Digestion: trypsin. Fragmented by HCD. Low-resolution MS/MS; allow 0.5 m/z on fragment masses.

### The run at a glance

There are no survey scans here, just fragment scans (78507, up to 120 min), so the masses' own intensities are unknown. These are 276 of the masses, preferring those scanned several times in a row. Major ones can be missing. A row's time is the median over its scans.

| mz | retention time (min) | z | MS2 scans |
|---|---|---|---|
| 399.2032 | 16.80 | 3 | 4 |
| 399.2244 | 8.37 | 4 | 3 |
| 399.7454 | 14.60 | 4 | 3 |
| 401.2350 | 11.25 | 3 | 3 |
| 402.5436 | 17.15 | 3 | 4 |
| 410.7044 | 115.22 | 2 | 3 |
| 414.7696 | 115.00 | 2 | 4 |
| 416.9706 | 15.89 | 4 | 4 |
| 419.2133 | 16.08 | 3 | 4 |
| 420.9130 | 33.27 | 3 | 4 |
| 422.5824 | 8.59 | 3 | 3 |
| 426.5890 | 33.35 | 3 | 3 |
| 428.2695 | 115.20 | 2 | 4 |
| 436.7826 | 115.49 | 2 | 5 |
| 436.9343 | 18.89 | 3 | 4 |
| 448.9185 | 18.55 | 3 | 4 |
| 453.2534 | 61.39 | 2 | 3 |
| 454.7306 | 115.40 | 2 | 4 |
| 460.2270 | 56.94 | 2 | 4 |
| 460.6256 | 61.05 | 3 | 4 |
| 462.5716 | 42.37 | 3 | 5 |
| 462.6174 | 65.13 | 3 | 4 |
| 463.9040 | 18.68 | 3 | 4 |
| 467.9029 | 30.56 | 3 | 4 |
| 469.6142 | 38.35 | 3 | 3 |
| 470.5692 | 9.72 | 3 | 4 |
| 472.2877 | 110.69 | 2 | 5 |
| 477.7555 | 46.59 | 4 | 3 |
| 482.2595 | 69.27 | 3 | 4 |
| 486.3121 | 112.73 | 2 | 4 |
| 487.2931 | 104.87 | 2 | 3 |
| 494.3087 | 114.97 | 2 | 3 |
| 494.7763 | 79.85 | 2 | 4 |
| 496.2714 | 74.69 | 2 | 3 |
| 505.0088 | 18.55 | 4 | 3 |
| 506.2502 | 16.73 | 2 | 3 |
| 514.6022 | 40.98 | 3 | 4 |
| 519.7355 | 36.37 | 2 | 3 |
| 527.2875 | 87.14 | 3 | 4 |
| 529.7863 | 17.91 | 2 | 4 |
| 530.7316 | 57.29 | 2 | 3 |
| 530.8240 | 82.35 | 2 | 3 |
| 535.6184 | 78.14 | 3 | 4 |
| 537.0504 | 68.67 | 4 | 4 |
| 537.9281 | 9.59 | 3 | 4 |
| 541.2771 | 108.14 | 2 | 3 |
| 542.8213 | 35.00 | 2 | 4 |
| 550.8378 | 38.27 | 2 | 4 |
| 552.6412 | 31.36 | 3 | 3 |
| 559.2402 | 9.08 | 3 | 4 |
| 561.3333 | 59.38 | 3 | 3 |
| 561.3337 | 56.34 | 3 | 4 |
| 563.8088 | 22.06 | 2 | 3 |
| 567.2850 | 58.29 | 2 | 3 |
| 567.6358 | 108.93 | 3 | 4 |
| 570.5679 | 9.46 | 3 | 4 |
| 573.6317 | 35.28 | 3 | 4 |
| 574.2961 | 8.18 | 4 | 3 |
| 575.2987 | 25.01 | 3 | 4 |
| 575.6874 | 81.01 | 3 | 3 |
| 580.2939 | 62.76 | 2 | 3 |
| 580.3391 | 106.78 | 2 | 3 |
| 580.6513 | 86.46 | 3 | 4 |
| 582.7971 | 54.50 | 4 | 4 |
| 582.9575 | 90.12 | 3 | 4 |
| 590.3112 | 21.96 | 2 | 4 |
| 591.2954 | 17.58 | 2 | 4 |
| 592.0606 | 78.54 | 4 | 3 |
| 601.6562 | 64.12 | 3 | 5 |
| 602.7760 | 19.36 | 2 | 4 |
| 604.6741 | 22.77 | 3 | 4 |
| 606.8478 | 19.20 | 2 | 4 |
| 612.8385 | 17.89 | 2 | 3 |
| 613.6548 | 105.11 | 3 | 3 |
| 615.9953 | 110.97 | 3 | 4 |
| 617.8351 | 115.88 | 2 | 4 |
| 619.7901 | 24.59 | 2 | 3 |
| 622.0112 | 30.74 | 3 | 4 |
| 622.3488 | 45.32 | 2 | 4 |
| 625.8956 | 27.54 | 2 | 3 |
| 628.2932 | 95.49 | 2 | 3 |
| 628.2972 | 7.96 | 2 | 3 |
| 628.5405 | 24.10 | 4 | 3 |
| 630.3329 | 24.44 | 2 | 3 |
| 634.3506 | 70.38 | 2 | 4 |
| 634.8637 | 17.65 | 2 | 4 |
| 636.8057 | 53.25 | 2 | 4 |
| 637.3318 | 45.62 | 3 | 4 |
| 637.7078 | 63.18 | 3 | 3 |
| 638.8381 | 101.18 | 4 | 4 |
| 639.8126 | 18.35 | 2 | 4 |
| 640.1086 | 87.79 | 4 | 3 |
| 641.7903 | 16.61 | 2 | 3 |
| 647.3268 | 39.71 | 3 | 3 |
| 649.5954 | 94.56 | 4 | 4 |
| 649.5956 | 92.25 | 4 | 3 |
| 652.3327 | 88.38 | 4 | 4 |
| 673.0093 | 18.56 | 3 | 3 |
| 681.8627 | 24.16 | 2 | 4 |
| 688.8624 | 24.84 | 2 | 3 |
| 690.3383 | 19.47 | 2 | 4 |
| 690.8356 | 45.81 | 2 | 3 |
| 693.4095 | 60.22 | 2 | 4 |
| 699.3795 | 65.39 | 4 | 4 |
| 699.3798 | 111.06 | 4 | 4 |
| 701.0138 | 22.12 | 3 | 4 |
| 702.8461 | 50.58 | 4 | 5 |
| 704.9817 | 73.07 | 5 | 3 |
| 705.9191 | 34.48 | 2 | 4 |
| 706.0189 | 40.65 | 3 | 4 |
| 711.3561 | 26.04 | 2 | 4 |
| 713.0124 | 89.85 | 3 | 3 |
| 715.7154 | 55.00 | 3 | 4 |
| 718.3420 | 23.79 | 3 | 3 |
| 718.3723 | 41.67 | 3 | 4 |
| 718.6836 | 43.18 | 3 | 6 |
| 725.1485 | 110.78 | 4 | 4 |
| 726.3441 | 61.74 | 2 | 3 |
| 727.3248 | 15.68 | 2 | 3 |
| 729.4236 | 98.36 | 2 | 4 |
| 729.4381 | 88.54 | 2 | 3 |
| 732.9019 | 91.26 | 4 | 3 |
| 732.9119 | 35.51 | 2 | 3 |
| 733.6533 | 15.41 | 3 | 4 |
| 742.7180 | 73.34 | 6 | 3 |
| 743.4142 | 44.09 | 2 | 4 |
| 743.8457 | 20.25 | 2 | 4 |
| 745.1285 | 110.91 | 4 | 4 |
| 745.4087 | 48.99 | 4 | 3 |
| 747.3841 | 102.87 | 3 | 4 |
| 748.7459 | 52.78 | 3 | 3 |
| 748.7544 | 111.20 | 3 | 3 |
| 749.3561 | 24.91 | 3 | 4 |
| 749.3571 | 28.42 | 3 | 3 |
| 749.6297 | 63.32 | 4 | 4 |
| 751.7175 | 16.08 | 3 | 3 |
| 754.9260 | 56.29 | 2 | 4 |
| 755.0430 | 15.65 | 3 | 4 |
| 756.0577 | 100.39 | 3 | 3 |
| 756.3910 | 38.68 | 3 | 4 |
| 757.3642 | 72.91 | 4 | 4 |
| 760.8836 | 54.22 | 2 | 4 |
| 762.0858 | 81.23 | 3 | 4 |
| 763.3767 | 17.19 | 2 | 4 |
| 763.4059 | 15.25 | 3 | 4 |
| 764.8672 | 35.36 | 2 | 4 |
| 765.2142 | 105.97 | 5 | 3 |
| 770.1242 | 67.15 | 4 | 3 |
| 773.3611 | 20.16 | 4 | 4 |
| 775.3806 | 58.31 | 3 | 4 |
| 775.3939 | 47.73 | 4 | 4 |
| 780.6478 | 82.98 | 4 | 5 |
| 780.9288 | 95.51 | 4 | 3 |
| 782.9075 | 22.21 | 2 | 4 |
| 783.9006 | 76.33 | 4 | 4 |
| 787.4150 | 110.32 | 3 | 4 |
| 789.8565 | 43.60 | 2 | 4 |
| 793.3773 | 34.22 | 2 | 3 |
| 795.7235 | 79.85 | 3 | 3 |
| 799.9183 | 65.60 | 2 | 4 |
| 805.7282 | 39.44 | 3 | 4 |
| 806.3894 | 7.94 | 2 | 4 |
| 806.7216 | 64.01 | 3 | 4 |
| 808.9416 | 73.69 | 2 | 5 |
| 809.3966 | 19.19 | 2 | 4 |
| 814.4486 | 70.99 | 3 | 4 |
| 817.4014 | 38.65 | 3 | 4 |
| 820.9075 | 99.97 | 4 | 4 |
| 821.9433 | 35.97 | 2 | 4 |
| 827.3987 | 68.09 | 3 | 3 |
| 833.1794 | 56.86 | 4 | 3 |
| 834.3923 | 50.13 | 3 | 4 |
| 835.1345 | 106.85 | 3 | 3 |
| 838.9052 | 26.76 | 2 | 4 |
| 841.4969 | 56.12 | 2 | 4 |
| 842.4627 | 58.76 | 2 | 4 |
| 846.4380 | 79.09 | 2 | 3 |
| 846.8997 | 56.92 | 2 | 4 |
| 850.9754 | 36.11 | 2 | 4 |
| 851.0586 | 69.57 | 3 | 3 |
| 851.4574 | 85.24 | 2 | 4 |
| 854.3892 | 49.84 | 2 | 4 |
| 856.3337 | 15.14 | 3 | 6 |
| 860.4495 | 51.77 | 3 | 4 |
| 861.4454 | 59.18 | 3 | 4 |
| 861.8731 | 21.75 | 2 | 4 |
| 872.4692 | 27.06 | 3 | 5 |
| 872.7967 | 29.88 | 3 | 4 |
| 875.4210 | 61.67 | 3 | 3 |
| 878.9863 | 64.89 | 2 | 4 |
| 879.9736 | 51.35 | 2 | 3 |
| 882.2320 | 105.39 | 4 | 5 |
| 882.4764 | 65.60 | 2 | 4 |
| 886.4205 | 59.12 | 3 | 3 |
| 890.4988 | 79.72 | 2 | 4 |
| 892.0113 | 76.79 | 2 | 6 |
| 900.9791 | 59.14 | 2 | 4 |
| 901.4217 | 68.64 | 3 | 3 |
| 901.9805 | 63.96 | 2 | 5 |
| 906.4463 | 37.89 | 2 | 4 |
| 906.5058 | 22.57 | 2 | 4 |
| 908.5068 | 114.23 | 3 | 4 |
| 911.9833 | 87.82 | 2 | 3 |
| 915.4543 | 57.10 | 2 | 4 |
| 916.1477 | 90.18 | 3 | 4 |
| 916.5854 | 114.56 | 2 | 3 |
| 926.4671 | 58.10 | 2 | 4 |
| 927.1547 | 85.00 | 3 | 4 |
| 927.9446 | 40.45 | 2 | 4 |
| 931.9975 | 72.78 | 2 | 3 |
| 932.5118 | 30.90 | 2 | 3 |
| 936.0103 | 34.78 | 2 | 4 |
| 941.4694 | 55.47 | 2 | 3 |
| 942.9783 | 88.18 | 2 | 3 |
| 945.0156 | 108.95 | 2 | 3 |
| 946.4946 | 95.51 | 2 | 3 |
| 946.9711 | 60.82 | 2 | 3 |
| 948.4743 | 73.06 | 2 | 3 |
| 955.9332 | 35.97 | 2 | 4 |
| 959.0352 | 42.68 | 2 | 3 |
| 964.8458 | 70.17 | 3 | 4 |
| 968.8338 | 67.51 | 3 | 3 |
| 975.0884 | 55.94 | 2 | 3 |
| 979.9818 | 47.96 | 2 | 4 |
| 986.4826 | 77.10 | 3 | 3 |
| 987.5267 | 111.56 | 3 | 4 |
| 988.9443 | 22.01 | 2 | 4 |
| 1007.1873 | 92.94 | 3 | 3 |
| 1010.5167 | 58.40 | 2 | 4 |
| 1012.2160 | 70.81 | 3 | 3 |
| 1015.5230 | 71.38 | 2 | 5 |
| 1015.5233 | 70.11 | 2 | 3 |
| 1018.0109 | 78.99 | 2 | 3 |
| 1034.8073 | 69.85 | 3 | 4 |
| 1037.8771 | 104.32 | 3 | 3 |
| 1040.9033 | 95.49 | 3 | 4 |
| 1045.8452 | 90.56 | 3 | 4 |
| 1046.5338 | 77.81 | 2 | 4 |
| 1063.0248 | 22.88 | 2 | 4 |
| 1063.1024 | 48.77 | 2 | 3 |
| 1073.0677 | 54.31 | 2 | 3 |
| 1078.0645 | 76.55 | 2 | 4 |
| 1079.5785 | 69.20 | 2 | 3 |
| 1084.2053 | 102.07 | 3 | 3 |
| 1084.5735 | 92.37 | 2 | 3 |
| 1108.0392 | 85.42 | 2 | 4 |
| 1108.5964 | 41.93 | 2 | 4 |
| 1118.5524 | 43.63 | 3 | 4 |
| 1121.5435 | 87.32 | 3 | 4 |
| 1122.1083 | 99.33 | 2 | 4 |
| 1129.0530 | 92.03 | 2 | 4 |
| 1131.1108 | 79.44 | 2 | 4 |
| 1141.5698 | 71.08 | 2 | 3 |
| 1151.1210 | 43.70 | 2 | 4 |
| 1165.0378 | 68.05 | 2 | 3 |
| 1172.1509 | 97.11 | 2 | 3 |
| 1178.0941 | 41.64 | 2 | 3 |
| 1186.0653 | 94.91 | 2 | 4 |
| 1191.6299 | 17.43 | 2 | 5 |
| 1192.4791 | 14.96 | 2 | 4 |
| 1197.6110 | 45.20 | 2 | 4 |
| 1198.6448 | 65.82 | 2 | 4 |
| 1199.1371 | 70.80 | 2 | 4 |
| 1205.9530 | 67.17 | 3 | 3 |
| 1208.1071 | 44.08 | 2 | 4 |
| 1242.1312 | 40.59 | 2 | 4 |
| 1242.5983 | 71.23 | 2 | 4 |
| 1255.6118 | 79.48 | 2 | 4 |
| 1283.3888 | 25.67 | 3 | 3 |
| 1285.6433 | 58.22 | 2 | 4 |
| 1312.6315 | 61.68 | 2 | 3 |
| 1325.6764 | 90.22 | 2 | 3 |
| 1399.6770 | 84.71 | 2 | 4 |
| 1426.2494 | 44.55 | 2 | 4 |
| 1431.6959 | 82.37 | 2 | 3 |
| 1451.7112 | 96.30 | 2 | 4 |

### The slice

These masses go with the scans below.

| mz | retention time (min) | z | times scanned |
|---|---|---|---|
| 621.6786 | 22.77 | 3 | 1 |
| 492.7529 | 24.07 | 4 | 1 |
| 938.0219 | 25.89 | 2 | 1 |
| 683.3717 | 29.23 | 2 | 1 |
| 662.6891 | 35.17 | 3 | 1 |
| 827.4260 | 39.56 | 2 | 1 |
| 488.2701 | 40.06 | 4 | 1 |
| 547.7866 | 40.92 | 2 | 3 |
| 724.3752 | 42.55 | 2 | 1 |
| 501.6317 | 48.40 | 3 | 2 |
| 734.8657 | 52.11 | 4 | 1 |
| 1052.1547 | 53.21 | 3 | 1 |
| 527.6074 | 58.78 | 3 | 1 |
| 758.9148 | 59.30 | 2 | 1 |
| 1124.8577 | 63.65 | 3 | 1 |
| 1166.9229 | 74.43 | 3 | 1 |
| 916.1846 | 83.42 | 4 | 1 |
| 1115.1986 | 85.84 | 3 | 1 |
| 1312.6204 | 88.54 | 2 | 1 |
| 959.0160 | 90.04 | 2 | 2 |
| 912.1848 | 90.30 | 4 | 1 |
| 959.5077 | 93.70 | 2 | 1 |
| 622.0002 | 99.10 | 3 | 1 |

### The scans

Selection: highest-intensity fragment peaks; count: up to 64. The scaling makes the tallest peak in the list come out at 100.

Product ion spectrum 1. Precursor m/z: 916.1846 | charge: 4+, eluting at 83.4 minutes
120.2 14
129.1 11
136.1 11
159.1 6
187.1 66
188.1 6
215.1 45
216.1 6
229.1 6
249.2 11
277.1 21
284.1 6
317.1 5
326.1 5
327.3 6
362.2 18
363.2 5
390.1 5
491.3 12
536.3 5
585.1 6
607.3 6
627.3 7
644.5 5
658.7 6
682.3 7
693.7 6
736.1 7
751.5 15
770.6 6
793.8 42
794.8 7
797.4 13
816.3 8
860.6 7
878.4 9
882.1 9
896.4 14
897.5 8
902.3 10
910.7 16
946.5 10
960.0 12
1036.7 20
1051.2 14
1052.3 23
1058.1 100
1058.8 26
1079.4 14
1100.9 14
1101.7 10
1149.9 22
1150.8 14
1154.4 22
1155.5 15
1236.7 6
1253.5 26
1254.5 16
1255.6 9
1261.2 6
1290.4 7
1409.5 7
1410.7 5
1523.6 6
Identified fragments: 120.2 = immonium F, 136.1 = immonium Y, 187.1 = a(2), 215.1 = b(2), 362.2 = b(3), 363.2 = b(3) isotope, 491.3 = b(4), 682.3 = y(5), 797.4 = y(6), 878.4 = y(7)-H2O, 896.4 = y(7), 897.5 = y(7) isotope, 1051.2 = y(18)^2+, 1058.1 = y(28)^3+, 1079.4 = y(19)^2+, 1100.9 = y(29)^3+, 1149.9 = y(30)^3+, 1154.4 = y(9), 1253.5 = y(10), 1409.5 = y(12), 1410.7 = y(12) isotope, 1523.6 = y(13)
Putative peptide: TLFEPGEM(+15.99)VRVNDGPFADFNGVVEEVDYEKSR
Probability: 0.90
Other candidates: none in contention

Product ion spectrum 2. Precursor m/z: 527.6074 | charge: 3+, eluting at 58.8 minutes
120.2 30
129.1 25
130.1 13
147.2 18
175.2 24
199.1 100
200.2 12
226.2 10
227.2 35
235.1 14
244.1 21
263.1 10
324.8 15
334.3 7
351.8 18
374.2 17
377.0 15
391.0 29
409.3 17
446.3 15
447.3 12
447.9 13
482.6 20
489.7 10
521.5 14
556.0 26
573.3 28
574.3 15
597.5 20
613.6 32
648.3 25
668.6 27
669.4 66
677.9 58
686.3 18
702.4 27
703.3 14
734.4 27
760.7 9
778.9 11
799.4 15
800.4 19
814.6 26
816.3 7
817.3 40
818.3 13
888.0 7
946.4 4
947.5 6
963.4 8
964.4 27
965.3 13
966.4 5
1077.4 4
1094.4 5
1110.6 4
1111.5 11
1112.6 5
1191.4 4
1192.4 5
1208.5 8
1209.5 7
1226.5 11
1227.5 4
Identified fragments: 120.2 = immonium F, 129.1 = y(1)-H2O, 147.2 = y(1), 226.2 = y(2)-H2O, 227.2 = y(2)-NH3, 244.1 = y(2), 334.3 = b(3), 391.0 = b(4), 482.6 = y(8)^2+, 521.5 = precursor-H2O^3+, 734.4 = y(6), 946.4 = y(8)-NH3, 947.5 = b(9), 963.4 = y(8)
Putative peptide: VAYGPETQTEFIPK picked at isotope +1
Probability: 0.90
Other candidates: EIIDFYINQGVNR - 0.10
The evidence is split between these peptides.

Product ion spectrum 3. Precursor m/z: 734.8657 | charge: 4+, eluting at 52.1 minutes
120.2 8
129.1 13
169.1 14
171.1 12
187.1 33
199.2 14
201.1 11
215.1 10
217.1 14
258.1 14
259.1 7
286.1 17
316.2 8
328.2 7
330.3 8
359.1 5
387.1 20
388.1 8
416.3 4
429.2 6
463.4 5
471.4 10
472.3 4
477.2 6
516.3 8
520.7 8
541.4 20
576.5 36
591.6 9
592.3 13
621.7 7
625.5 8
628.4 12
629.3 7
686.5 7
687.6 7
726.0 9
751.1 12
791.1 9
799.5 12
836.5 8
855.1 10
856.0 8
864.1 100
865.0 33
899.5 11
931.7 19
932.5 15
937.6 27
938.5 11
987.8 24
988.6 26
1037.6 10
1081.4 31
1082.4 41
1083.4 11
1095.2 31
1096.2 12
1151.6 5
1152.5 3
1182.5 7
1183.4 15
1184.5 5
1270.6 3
Identified fragments: 120.2 = immonium F, 129.1 = b(2), 171.1 = y(1)-H2O, 258.1 = b(3), 359.1 = a(4), 387.1 = b(4), 576.5 = y(15)^3+, 625.5 = y(16)^3+, 751.1 = y(13)^2+, 855.1 = y(15)-H2O^2+, 864.1 = y(15)^2+, 937.6 = y(16)^2+, 1037.6 = y(18)^2+, 1081.4 = b(19)-H2O^2+, 1095.2 = y(19)^2+, 1151.6 = y(20)^2+, 1182.5 = a(11)
Putative peptide: AGEEFTIDVTFPEEYHAENLKGKAAK(+42.01)
Probability: 0.40
Other candidates: AGEEFTIDVTFPEEYHAENLKGK(+42.01)AAK - 0.40; AGEEFTIDVTFPEEYHAENLK(+42.01)GKAAK - 0.10
The fragments leave the site open.

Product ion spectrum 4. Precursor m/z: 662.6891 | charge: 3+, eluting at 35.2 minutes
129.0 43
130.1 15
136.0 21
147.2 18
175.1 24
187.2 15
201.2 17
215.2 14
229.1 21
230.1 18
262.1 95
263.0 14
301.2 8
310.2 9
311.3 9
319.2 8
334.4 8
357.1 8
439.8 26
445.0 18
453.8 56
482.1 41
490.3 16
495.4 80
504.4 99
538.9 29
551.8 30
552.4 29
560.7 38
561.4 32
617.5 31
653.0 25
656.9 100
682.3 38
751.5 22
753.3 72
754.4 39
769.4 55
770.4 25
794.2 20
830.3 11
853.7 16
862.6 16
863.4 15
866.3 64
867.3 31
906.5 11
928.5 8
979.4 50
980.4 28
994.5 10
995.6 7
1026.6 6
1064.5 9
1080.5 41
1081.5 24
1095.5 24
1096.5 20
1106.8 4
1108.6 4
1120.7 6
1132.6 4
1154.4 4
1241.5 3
Identified fragments: 175.1 = y(1), 262.1 = y(2), 453.8 = b(9)^2+, 490.3 = y(9)^2+, 495.4 = b(10)-H2O^2+, 504.4 = b(10)^2+, 551.8 = b(11)-H2O^2+, 560.7 = b(11)^2+, 617.5 = b(12)^2+, 653.0 = b(13)^2+, 656.9 = precursor-H2O^3+, 682.3 = y(6), 751.5 = b(8)-H2O, 753.3 = y(7), 754.4 = y(7) isotope, 769.4 = b(8), 770.4 = b(8) isotope, 863.4 = b(17)^2+, 866.3 = y(8), 867.3 = y(8) isotope, 906.5 = b(9), 979.4 = y(9), 980.4 = y(9) isotope, 1080.5 = y(10), 1081.5 = y(10) isotope, 1120.7 = b(11)
Putative peptide: ARQAGIATHTLIASAFDSR
Probability: 0.99
Other candidates: none in contention

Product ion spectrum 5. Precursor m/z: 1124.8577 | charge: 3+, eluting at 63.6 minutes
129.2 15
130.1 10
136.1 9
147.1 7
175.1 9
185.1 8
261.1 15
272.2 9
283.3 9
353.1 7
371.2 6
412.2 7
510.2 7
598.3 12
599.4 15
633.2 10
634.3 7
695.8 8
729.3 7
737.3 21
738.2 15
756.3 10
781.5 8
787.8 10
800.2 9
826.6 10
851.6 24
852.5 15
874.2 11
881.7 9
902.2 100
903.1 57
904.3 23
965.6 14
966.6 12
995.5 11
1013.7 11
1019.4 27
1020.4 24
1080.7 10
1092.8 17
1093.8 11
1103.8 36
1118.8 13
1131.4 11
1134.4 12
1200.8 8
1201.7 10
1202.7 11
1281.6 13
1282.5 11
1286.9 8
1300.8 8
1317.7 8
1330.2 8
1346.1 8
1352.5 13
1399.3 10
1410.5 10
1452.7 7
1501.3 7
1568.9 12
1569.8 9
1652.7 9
Identified fragments: nothing assigned
Putative peptide: no reliable match

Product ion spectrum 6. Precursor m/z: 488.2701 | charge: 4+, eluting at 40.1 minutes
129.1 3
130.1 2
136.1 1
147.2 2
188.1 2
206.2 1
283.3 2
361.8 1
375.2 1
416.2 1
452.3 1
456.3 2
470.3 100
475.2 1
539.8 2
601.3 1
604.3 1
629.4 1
Identified fragments: 129.1 = y(1)-H2O
Putative peptide: AERVHELN(+0.98)EEIGKLLAK
Probability: 0.25
Other candidates: AERVHELNEEIGKLLAK picked at isotope +1 - 0.25
Either deamidation, or the instrument picked a heavier isotope.

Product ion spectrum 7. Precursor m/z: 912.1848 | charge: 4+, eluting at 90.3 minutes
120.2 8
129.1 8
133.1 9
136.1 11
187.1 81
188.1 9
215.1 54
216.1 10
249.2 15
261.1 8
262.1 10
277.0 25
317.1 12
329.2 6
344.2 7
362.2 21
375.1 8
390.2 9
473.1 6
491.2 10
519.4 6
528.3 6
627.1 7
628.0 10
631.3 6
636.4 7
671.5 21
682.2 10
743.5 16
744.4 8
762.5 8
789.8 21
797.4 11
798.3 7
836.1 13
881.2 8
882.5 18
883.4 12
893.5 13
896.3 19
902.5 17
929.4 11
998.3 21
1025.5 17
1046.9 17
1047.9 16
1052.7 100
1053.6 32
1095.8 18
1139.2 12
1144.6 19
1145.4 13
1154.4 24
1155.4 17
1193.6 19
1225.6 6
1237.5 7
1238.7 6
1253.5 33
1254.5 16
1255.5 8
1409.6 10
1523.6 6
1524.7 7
Against scan 1, this peptide measures about 16.00 Da lighter. Recurring here: scan 1's b(4), y(5), y(6), y(7), y(9), y(10), y(12) and y(13). Shifted by that mass, divided by the ion's charge: scan 1's y(28)^3+ to 1052.7, y(29)^3+ to 1095.8, y(30)^3+ to 1144.6.
Identified fragments: 136.1 = immonium Y, 187.1 = a(2), 215.1 = b(2), 262.1 = y(2), 344.2 = b(3)-H2O, 362.2 = b(3), 390.2 = y(3), 473.1 = b(4)-H2O, 491.2 = b(4), 519.4 = y(4), 682.2 = y(5), 762.5 = y(13)^2+, 797.4 = y(6), 798.3 = y(6) isotope, 836.1 = y(14)^2+, 893.5 = y(15)^2+, 896.3 = y(7), 929.4 = y(16)^2+, 1025.5 = y(8), 1052.7 = y(28)^3+, 1095.8 = y(29)^3+, 1144.6 = y(30)^3+, 1154.4 = y(9), 1155.4 = y(9) isotope, 1237.5 = b(23)-H2O^2+, 1253.5 = y(10), 1254.5 = y(10) isotope, 1409.6 = y(12), 1523.6 = y(13), 1524.7 = y(13) isotope
Putative peptide: TLFEPGEMVRVNDGPFADFNGVVEEVDYEKSR
Probability: 0.99
Other candidates: none in contention

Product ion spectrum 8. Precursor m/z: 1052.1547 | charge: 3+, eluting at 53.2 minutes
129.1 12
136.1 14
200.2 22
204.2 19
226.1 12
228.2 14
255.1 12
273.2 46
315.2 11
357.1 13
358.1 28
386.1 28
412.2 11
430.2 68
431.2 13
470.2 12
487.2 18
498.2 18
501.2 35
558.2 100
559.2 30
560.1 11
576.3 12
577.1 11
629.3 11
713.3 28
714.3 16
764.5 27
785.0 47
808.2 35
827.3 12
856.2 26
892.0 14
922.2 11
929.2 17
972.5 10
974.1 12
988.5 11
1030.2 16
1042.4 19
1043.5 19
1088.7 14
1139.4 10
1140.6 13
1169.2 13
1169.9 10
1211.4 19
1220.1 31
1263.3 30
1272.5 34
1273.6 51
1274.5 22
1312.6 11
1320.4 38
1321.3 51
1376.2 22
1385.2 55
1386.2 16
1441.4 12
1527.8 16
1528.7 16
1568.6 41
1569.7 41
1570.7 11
Identified fragments: 129.1 = y(1)-H2O, 136.1 = immonium Y, 204.2 = y(2), 255.1 = b(3)-H2O, 273.2 = b(3), 315.2 = y(3)-H2O or b(6)^2+, 357.1 = y(7)^2+, 358.1 = a(4), 386.1 = b(4), 412.2 = y(4)-H2O, 430.2 = y(4), 431.2 = y(4) isotope, 487.2 = a(5), 498.2 = b(5)-NH3, 501.2 = y(5), 629.3 = b(6), 713.3 = y(7), 714.3 = y(7) isotope, 785.0 = y(15)^2+, 827.3 = y(8), 892.0 = y(17)^2+, 1030.2 = y(19)^2+, 1042.4 = y(10), 1139.4 = y(11)-H2O, 1169.2 = y(21)^2+, 1263.3 = y(23)^2+, 1320.4 = y(24)^2+, 1441.4 = y(26)^2+, 1568.6 = y(15), 1569.7 = y(15) isotope
Putative peptide: ASNLENSTYDLYTIPKDADSQNPDAPEGK picked at isotope +1
Probability: 0.65
Other candidates: ASNLENSTYDLYTIPKDADSQ(+0.98)NPDAPEGK - 0.15
Either deamidation, or the instrument picked a heavier isotope.

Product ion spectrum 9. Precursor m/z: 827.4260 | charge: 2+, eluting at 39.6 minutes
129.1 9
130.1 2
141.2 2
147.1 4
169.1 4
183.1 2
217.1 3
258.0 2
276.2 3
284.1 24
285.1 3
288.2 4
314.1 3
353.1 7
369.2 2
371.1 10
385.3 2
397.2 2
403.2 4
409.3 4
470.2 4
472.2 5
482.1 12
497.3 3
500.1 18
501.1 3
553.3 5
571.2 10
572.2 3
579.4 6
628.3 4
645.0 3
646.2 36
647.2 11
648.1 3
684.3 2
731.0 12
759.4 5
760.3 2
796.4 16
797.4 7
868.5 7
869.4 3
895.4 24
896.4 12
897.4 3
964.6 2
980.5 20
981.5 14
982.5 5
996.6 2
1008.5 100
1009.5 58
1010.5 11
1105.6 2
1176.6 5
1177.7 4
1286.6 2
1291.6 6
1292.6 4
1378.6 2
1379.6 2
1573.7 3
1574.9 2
Identified fragments: 129.1 = a(1), 147.1 = y(2), 276.2 = y(3), 369.2 = b(3), 497.3 = b(4), 553.3 = b(10)^2+, 628.3 = y(7)-H2O, 646.2 = y(7), 647.2 = y(7) isotope, 759.4 = y(8), 760.3 = y(8) isotope, 796.4 = b(7), 797.4 = b(7) isotope, 895.4 = b(8), 896.4 = b(8) isotope, 980.5 = a(9), 1008.5 = b(9), 1009.5 = b(9) isotope, 1105.6 = b(10), 1176.6 = b(11), 1177.7 = b(11) isotope, 1291.6 = b(12), 1292.6 = b(12) isotope, 1378.6 = b(13)
Putative peptide: RIVQSPDVIPADSEAG
Probability: 0.99
Other candidates: none in contention

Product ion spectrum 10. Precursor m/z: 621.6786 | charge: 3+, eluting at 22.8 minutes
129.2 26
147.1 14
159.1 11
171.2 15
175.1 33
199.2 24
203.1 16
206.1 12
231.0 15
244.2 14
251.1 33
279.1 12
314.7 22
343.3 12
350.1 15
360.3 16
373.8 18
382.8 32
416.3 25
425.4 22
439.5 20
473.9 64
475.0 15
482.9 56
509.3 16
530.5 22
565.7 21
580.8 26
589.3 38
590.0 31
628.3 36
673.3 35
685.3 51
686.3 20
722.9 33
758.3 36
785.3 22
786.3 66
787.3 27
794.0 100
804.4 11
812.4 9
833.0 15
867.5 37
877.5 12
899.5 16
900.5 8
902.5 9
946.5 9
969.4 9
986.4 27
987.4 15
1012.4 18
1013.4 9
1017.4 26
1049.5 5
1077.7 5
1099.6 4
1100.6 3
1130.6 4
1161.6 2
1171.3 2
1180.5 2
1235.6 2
Identified fragments: 171.2 = a(2), 175.1 = y(1), 199.2 = b(2), 314.7 = y(5)^2+, 343.3 = y(6)^2+, 382.8 = b(7)^2+, 416.3 = y(3), 439.5 = b(8)^2+, 473.9 = b(9)-H2O^2+, 482.9 = b(9)^2+, 580.8 = b(11)-H2O^2+, 590.0 = b(11)^2+, 628.3 = y(5), 685.3 = y(6), 686.3 = y(6) isotope, 786.3 = y(7), 787.3 = y(7) isotope, 833.0 = y(15)^2+, 877.5 = b(8), 899.5 = y(8), 900.5 = y(8) isotope, 946.5 = b(9)-H2O, 986.4 = y(9), 987.4 = y(9) isotope, 1049.5 = a(10), 1077.7 = b(10), 1099.6 = y(10), 1100.6 = y(10) isotope, 1161.6 = b(11)-NH3, 1235.6 = b(12)
Putative peptide: VVNRHGTISLTGPDLQR
Probability: 0.99
Other candidates: none in contention

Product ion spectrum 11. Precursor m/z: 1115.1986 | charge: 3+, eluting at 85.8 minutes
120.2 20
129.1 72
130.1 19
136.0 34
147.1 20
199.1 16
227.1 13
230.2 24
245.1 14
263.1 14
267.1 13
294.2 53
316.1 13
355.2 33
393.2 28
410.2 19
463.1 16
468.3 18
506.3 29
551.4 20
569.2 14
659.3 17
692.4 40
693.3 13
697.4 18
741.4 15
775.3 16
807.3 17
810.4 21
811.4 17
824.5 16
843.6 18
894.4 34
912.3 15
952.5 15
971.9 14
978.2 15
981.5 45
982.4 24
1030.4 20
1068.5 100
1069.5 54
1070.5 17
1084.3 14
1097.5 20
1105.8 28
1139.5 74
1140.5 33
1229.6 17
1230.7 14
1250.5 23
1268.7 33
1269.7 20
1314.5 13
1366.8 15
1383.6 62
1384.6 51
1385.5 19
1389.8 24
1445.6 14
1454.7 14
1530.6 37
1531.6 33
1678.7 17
Identified fragments: 129.1 = y(1)-H2O, 136.0 = immonium Y, 147.1 = y(1), 294.2 = y(2), 393.2 = y(3), 506.3 = y(4), 551.4 = b(5)-H2O, 569.2 = b(5), 659.3 = b(12)^2+, 692.4 = y(6), 693.3 = y(6) isotope, 697.4 = b(6), 807.3 = y(7), 810.4 = b(7), 824.5 = b(15)-H2O^2+, 894.4 = y(8), 971.9 = b(17)-NH3^2+ or b(17)-H2O^2+, 981.5 = y(9), 982.4 = y(9) isotope, 1068.5 = y(10), 1069.5 = y(10) isotope, 1097.5 = b(10)-H2O, 1139.5 = y(11), 1140.5 = y(11) isotope, 1229.6 = b(11), 1230.7 = b(11) isotope, 1250.5 = y(12)-H2O, 1268.7 = b(23)^2+ or y(12), 1383.6 = y(13), 1384.6 = y(13) isotope, 1445.6 = b(13), 1530.6 = y(14), 1531.6 = y(14) isotope
Putative peptide: LTKPEQLTGFNSEGYFFDEASSSN(+0.98)GELVFK picked at isotope +1
Probability: 0.90
Other candidates: none in contention

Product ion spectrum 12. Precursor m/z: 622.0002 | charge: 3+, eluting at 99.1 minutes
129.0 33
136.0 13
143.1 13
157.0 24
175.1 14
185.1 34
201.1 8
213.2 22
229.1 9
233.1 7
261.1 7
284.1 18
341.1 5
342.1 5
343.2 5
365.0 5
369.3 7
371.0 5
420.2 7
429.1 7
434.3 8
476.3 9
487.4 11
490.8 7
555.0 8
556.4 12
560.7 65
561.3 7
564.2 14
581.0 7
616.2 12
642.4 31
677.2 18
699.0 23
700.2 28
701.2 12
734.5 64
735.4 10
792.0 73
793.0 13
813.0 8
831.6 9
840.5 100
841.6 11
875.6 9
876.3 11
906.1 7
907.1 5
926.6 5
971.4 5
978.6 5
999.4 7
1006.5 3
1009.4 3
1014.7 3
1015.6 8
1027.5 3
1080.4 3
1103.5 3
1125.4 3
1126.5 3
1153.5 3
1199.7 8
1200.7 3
Identified fragments: nothing assigned
Putative peptide: unidentified

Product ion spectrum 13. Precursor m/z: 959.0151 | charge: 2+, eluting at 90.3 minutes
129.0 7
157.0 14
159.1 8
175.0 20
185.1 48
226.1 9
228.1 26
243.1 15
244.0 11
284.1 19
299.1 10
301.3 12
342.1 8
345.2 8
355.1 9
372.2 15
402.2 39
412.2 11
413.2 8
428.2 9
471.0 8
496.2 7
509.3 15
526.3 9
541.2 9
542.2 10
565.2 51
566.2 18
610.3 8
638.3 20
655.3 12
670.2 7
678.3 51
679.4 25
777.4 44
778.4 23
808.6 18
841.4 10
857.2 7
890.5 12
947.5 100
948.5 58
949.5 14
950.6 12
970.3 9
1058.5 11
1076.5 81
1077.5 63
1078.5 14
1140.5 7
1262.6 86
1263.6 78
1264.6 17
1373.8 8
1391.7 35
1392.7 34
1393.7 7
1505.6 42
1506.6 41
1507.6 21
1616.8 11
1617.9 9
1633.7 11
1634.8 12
Identified fragments: 157.0 = a(2) or y(1)-H2O, 159.1 = immonium W, 175.0 = y(1), 185.1 = b(2), 284.1 = b(3), 345.2 = y(3), 402.2 = y(4), 412.2 = b(4), 509.3 = b(5)-NH3, 526.3 = b(5), 565.2 = y(5), 566.2 = y(5) isotope, 638.3 = b(6)-NH3, 655.3 = b(6), 678.3 = y(6), 679.4 = y(6) isotope, 777.4 = y(7), 778.4 = y(7) isotope, 841.4 = b(7), 890.5 = y(8), 947.5 = y(9), 948.5 = y(9) isotope, 970.3 = b(8), 1058.5 = y(10)-H2O, 1076.5 = y(10), 1077.5 = y(10) isotope, 1140.5 = b(10), 1262.6 = y(11), 1263.6 = y(11) isotope, 1373.8 = y(12)-H2O, 1391.7 = y(12), 1392.7 = y(12) isotope, 1505.6 = y(13), 1506.6 = y(13) isotope, 1616.8 = y(14)-NH3, 1617.9 = y(14)-NH3 isotope, 1633.7 = y(14), 1634.8 = y(14) isotope
Putative peptide: LAVQNEWEGLVIYGAVR
Probability: 0.99
Other candidates: none in contention

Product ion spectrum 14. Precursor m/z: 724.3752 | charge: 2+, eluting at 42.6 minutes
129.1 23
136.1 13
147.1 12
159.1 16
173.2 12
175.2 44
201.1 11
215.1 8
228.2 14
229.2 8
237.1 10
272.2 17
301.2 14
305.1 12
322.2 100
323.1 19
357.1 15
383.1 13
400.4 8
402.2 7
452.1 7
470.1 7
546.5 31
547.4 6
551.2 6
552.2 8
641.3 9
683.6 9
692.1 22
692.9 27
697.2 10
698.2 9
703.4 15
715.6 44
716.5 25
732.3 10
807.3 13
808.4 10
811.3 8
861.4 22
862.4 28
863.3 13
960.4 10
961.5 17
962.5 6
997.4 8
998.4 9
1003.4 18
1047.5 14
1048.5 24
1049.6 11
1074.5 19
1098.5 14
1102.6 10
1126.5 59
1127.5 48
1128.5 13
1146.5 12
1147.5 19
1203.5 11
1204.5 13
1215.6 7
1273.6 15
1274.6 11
Identified fragments: 129.1 = b(2), 159.1 = immonium W, 175.2 = y(1), 228.2 = b(3), 305.1 = y(2)-NH3, 322.2 = y(2), 357.1 = b(4), 400.4 = a(5), 546.5 = y(9)^2+, 641.3 = b(7), 715.6 = precursor-H2O^2+, 732.3 = y(5)-H2O, 807.3 = y(6), 811.3 = b(9), 997.4 = b(10), 1074.5 = y(9)-NH3, 1126.5 = b(11), 1127.5 = b(11) isotope, 1273.6 = b(12), 1274.6 = b(12) isotope
Putative peptide: AGVEAGRGLWEFR
Probability: 0.99
Other candidates: none in contention

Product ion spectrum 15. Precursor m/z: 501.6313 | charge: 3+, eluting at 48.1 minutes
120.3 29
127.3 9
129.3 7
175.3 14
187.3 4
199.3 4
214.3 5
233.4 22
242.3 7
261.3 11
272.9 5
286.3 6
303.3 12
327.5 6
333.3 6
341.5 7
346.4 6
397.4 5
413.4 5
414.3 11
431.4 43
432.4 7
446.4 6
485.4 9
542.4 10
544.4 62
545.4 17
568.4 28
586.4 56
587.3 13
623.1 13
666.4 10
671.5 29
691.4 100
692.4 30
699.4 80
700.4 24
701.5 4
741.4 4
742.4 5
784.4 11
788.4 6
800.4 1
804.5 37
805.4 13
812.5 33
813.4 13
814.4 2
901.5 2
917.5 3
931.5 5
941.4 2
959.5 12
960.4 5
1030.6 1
Identified fragments: 120.3 = immonium F, 175.3 = y(1), 272.9 = y(4)^2+, 286.3 = y(2)-NH3, 303.3 = y(2), 341.5 = b(7)-H2O^2+, 346.4 = y(5)^2+, 413.4 = y(3)-H2O, 414.3 = b(4), 431.4 = y(3), 432.4 = y(3) isotope, 485.4 = b(5), 544.4 = y(4), 568.4 = b(6)-H2O, 586.4 = b(6), 587.3 = b(6) isotope, 691.4 = y(5), 692.4 = y(5) isotope, 699.4 = b(7), 700.4 = b(7) isotope, 804.5 = y(6), 805.4 = y(6) isotope, 812.5 = b(8), 813.4 = b(8) isotope, 917.5 = y(7), 959.5 = b(9), 960.4 = b(9) isotope
Putative peptide: SRVAATILFLQQR
Probability: 0.99
Other candidates: none in contention

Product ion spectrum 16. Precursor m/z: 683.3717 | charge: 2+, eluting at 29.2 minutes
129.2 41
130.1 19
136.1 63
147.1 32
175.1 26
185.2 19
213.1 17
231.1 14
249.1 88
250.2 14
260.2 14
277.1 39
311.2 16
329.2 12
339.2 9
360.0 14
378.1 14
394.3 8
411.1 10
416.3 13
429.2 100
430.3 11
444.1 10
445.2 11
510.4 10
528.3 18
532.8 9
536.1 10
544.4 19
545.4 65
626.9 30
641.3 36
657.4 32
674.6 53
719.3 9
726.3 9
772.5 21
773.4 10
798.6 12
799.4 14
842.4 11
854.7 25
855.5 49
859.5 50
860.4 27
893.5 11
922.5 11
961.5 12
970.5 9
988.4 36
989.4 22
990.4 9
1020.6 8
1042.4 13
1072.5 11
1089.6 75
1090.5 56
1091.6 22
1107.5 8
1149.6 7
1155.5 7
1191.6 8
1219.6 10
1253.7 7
Identified fragments: 136.1 = immonium Y, 147.1 = y(1), 249.1 = a(2), 260.2 = y(2), 277.1 = b(2), 329.2 = y(5)^2+, 378.1 = b(3), 416.3 = y(3), 544.4 = y(4), 545.4 = y(9)^2+, 626.9 = y(10)^2+, 657.4 = y(5), 674.6 = precursor-H2O^2+, 772.5 = y(6), 773.4 = y(6) isotope, 859.5 = y(7), 860.4 = y(7) isotope, 970.5 = y(8)-H2O, 988.4 = y(8), 989.4 = y(8) isotope, 1072.5 = y(9)-NH3, 1089.6 = y(9), 1090.5 = y(9) isotope, 1191.6 = a(10), 1219.6 = b(10)
Putative peptide: LYTESDLQRLK
Probability: 0.99
Other candidates: none in contention

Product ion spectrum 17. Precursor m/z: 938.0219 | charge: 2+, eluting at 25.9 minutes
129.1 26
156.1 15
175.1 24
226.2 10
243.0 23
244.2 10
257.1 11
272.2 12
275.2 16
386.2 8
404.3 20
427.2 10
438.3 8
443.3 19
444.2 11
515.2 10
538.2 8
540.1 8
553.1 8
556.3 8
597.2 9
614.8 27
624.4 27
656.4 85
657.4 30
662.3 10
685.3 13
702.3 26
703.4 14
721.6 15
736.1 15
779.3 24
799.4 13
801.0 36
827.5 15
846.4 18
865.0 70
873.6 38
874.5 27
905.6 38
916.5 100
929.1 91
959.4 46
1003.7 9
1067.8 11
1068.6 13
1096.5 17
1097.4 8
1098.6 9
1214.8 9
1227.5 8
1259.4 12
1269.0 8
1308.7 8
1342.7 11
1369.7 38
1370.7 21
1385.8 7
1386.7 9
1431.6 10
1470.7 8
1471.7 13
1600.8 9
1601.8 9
Identified fragments: 129.1 = y(1)-H2O, 275.2 = y(2), 386.2 = y(3)-H2O, 404.3 = y(3), 438.3 = b(4), 515.2 = y(4)-H2O, 553.1 = b(5), 662.3 = y(5), 779.3 = b(7), 801.0 = b(14)^2+, 865.0 = b(15)^2+, 916.5 = b(8), 929.1 = precursor-H2O^2+, 959.4 = y(8), 1096.5 = y(9), 1097.4 = y(9) isotope, 1342.7 = b(12), 1471.7 = b(13), 1600.8 = b(14), 1601.8 = b(14) isotope
Putative peptide: PLARDLLHPSLEEEKK
Probability: 0.99
Other candidates: none in contention

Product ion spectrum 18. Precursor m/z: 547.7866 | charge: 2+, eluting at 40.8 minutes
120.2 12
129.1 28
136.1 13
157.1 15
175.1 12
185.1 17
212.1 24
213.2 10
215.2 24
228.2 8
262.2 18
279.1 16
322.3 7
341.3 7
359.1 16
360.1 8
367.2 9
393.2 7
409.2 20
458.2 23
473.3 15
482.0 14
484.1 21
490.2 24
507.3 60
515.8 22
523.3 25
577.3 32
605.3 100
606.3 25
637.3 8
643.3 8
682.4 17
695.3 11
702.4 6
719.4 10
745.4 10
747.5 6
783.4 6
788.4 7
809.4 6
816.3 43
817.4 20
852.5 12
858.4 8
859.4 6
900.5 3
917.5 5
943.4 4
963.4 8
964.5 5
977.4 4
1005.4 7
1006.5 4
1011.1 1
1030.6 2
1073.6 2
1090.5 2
Identified fragments: 120.2 = immonium F, 129.1 = a(1), 279.1 = y(2), 393.2 = y(3), 458.2 = b(4), 490.2 = y(4), 577.3 = a(5), 605.3 = b(5), 606.3 = b(5) isotope, 637.3 = y(5), 702.4 = b(6), 788.4 = a(7), 816.3 = b(7), 817.4 = b(7) isotope, 963.4 = b(8), 964.5 = b(8) isotope
Putative peptide: RSTIFPNM(+15.99)I
Probability: 0.99
Other candidates: none in contention

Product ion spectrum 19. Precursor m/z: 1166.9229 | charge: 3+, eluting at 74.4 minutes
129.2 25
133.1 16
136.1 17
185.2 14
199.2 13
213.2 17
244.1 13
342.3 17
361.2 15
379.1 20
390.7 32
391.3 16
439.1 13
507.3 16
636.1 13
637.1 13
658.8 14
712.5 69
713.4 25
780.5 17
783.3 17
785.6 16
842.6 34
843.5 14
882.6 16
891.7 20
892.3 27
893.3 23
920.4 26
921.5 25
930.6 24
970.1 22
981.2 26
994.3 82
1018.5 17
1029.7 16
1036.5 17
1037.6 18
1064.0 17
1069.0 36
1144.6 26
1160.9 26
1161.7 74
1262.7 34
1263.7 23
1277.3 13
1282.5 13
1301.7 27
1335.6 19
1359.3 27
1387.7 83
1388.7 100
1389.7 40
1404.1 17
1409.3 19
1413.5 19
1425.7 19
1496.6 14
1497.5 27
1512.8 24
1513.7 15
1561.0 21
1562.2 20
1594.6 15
Identified fragments: 129.2 = y(1)-H2O, 361.2 = y(3)-H2O, 379.1 = y(3), 390.7 = b(7)^2+, 507.3 = y(4), 636.1 = y(5), 712.5 = b(13)^2+, 780.5 = b(7), 783.3 = y(6), 842.6 = b(15)^2+, 892.3 = b(16)^2+, 920.4 = b(17)^2+, 994.3 = b(18)^2+, 1160.9 = precursor-H2O^3+, 1496.6 = b(27)^2+, 1512.8 = y(13), 1513.7 = y(13) isotope, 1561.0 = b(28)^2+
Putative peptide: LRAARPDIQISSDFIVGFPGETTEDFEKTMK
Probability: 0.90
Other candidates: none in contention

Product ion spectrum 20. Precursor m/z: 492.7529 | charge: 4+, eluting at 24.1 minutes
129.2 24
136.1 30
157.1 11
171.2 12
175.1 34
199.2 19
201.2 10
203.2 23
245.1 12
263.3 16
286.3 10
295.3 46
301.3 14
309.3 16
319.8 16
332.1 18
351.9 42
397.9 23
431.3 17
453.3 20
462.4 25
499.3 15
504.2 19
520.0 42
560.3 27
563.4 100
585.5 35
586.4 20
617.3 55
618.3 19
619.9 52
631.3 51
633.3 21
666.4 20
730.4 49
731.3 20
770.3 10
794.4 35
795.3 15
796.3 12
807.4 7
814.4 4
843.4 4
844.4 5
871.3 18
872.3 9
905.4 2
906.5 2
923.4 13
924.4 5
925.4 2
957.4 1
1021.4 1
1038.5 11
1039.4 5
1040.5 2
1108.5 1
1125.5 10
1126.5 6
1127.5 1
Identified fragments: 136.1 = immonium Y, 157.1 = y(1)-H2O, 175.1 = y(1), 309.3 = b(5)^2+, 397.9 = y(6)^2+, 431.3 = y(3), 462.4 = y(7)^2+, 504.2 = b(4), 520.0 = y(8)^2+, 560.3 = y(4), 563.4 = y(9)^2+, 617.3 = b(5), 618.3 = b(5) isotope, 619.9 = y(10)^2+, 631.3 = y(5), 633.3 = y(15)^3+, 730.4 = b(6), 731.3 = b(6) isotope, 794.4 = y(6), 795.3 = y(6) isotope, 843.4 = b(7), 905.4 = y(7)-H2O, 923.4 = y(7), 924.4 = y(7) isotope, 1038.5 = y(8), 1039.4 = y(8) isotope, 1125.5 = y(9), 1126.5 = y(9) isotope
Putative peptide: AM(+15.99)RELLLSDEYAEQKR
Probability: 0.99
Other candidates: none in contention

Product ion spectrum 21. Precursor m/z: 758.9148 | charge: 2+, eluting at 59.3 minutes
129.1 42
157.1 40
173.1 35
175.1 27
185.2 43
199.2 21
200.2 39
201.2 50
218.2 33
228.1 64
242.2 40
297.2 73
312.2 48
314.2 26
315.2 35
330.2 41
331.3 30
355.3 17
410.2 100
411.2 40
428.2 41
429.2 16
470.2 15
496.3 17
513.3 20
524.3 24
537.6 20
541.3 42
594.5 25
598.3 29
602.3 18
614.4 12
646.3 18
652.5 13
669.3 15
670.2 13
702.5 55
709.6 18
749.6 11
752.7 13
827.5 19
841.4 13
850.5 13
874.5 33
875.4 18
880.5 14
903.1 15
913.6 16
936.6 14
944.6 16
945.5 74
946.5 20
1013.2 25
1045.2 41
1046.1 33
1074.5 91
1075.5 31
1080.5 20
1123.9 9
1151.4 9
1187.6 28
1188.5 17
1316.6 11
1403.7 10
Identified fragments: 157.1 = y(1)-H2O, 173.1 = a(2), 175.1 = y(1), 201.2 = b(2), 312.2 = b(3)-H2O, 330.2 = b(3), 594.5 = y(10)^2+, 646.3 = y(5), 702.5 = y(12)^2+, 874.5 = y(7), 875.4 = y(7) isotope, 945.5 = y(8), 946.5 = y(8) isotope, 1074.5 = y(9), 1075.5 = y(9) isotope, 1187.6 = y(10), 1188.5 = y(10) isotope, 1316.6 = y(11), 1403.7 = y(12)
Putative peptide: ISEIEADLEKLTR
Probability: 0.99
Other candidates: none in contention

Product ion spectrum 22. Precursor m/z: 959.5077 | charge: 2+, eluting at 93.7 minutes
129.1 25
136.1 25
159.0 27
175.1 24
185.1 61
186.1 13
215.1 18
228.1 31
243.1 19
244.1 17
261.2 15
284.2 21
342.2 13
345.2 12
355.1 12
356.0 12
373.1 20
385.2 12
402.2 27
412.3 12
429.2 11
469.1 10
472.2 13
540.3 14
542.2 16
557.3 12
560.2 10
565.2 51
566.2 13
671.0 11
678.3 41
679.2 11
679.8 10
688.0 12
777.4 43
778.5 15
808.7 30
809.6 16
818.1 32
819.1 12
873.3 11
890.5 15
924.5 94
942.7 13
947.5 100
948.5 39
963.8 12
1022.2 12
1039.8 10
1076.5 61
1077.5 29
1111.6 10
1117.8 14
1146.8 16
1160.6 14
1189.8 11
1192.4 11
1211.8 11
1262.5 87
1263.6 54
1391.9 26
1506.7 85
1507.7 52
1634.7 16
Compared with scan 13, the neutral mass is about 0.99 Da heavier. The peaks in common include scan 13's y(4), y(5), y(6), y(7), y(8), y(9), y(10) and y(11).
Identified fragments: 136.1 = immonium Y, 159.0 = immonium W, 175.1 = y(1), 185.1 = b(2), 284.2 = b(3), 345.2 = y(3), 385.2 = y(4)-NH3, 402.2 = y(4), 412.3 = b(4), 565.2 = y(5), 566.2 = y(5) isotope, 678.3 = y(6), 679.2 = y(6) isotope, 777.4 = y(7), 778.5 = y(7) isotope, 818.1 = y(14)^2+, 890.5 = y(8), 947.5 = y(9), 948.5 = y(9) isotope, 1076.5 = y(10), 1077.5 = y(10) isotope, 1262.5 = y(11), 1263.6 = y(11) isotope, 1506.7 = y(13), 1507.7 = y(13) isotope, 1634.7 = y(14)
Putative peptide: LAVQN(+0.98)EWEGLVIYGAVR
Probability: 0.90
Other candidates: none in contention

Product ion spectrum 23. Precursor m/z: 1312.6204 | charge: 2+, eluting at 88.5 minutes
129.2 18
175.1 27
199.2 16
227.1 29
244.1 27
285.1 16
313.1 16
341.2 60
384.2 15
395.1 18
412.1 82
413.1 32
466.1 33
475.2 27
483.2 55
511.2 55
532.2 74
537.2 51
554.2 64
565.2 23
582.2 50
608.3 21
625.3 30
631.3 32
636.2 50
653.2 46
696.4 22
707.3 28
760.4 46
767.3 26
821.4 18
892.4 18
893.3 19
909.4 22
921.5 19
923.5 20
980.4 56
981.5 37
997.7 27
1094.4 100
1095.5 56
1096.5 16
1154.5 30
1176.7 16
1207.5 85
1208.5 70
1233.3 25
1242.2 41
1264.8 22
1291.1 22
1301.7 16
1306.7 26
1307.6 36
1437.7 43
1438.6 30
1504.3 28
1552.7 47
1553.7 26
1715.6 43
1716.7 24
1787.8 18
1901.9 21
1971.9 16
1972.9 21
Identified fragments: 175.1 = y(1), 341.2 = a(4), 466.1 = b(5)-NH3, 475.2 = y(5), 483.2 = b(5), 532.2 = y(6), 537.2 = b(6)-NH3, 554.2 = b(6), 625.3 = a(7), 631.3 = y(7), 636.2 = b(7)-NH3, 653.2 = b(7), 696.4 = a(8), 707.3 = b(8)-NH3, 760.4 = y(8), 821.4 = b(9)-NH3, 892.4 = b(10)-NH3, 909.4 = b(10), 923.5 = y(9), 980.4 = y(10), 981.5 = y(10) isotope, 1094.4 = y(11), 1095.5 = y(11) isotope, 1207.5 = y(12), 1208.5 = y(12) isotope, 1306.7 = y(13), 1437.7 = y(14), 1438.6 = y(14) isotope, 1552.7 = y(15), 1553.7 = y(15) isotope, 1715.6 = y(16), 1716.7 = y(16) isotope, 1971.9 = y(19), 1972.9 = y(19) isotope
Putative peptide: AAPENAVANAYDMVINGYEVGGGSVR
Probability: 0.99
Other candidates: none in contention

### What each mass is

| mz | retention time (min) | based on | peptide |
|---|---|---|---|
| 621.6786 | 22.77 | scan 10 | VVNRHGTISLTGPDLQR |
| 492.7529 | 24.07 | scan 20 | AM(+15.99)RELLLSDEYAEQKR |
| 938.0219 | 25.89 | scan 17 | PLARDLLHPSLEEEKK |
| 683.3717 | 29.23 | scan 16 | LYTESDLQRLK |
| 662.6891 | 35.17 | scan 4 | ARQAGIATHTLIASAFDSR |
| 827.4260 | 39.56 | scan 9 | RIVQSPDVIPADSEAG |
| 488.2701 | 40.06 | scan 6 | AERVHELN(+0.98)EEIGKLLAK (only a guess) |
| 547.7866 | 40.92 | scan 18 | RSTIFPNM(+15.99)I |
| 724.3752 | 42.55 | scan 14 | AGVEAGRGLWEFR |
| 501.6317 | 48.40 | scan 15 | SRVAATILFLQQR |
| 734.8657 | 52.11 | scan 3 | AGEEFTIDVTFPEEYHAENLKGKAAK(+42.01) (site uncertain) |
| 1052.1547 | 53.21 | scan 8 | ASNLENSTYDLYTIPKDADSQNPDAPEGK picked at isotope +1 (uncertain) |
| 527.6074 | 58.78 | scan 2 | VAYGPETQTEFIPK picked at isotope +1 |
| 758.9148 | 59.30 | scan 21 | ISEIEADLEKLTR |
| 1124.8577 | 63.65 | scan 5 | unknown |
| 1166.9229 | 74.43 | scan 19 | LRAARPDIQISSDFIVGFPGETTEDFEKTMK |
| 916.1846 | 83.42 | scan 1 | TLFEPGEM(+15.99)VRVNDGPFADFNGVVEEVDYEKSR |
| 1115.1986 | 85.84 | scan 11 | LTKPEQLTGFNSEGYFFDEASSSN(+0.98)GELVFK picked at isotope +1 |
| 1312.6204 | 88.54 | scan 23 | AAPENAVANAYDMVINGYEVGGGSVR |
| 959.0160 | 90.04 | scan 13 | LAVQNEWEGLVIYGAVR |
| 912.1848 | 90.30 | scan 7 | TLFEPGEMVRVNDGPFADFNGVVEEVDYEKSR |
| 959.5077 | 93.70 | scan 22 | LAVQN(+0.98)EWEGLVIYGAVR |
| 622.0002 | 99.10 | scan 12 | unknown |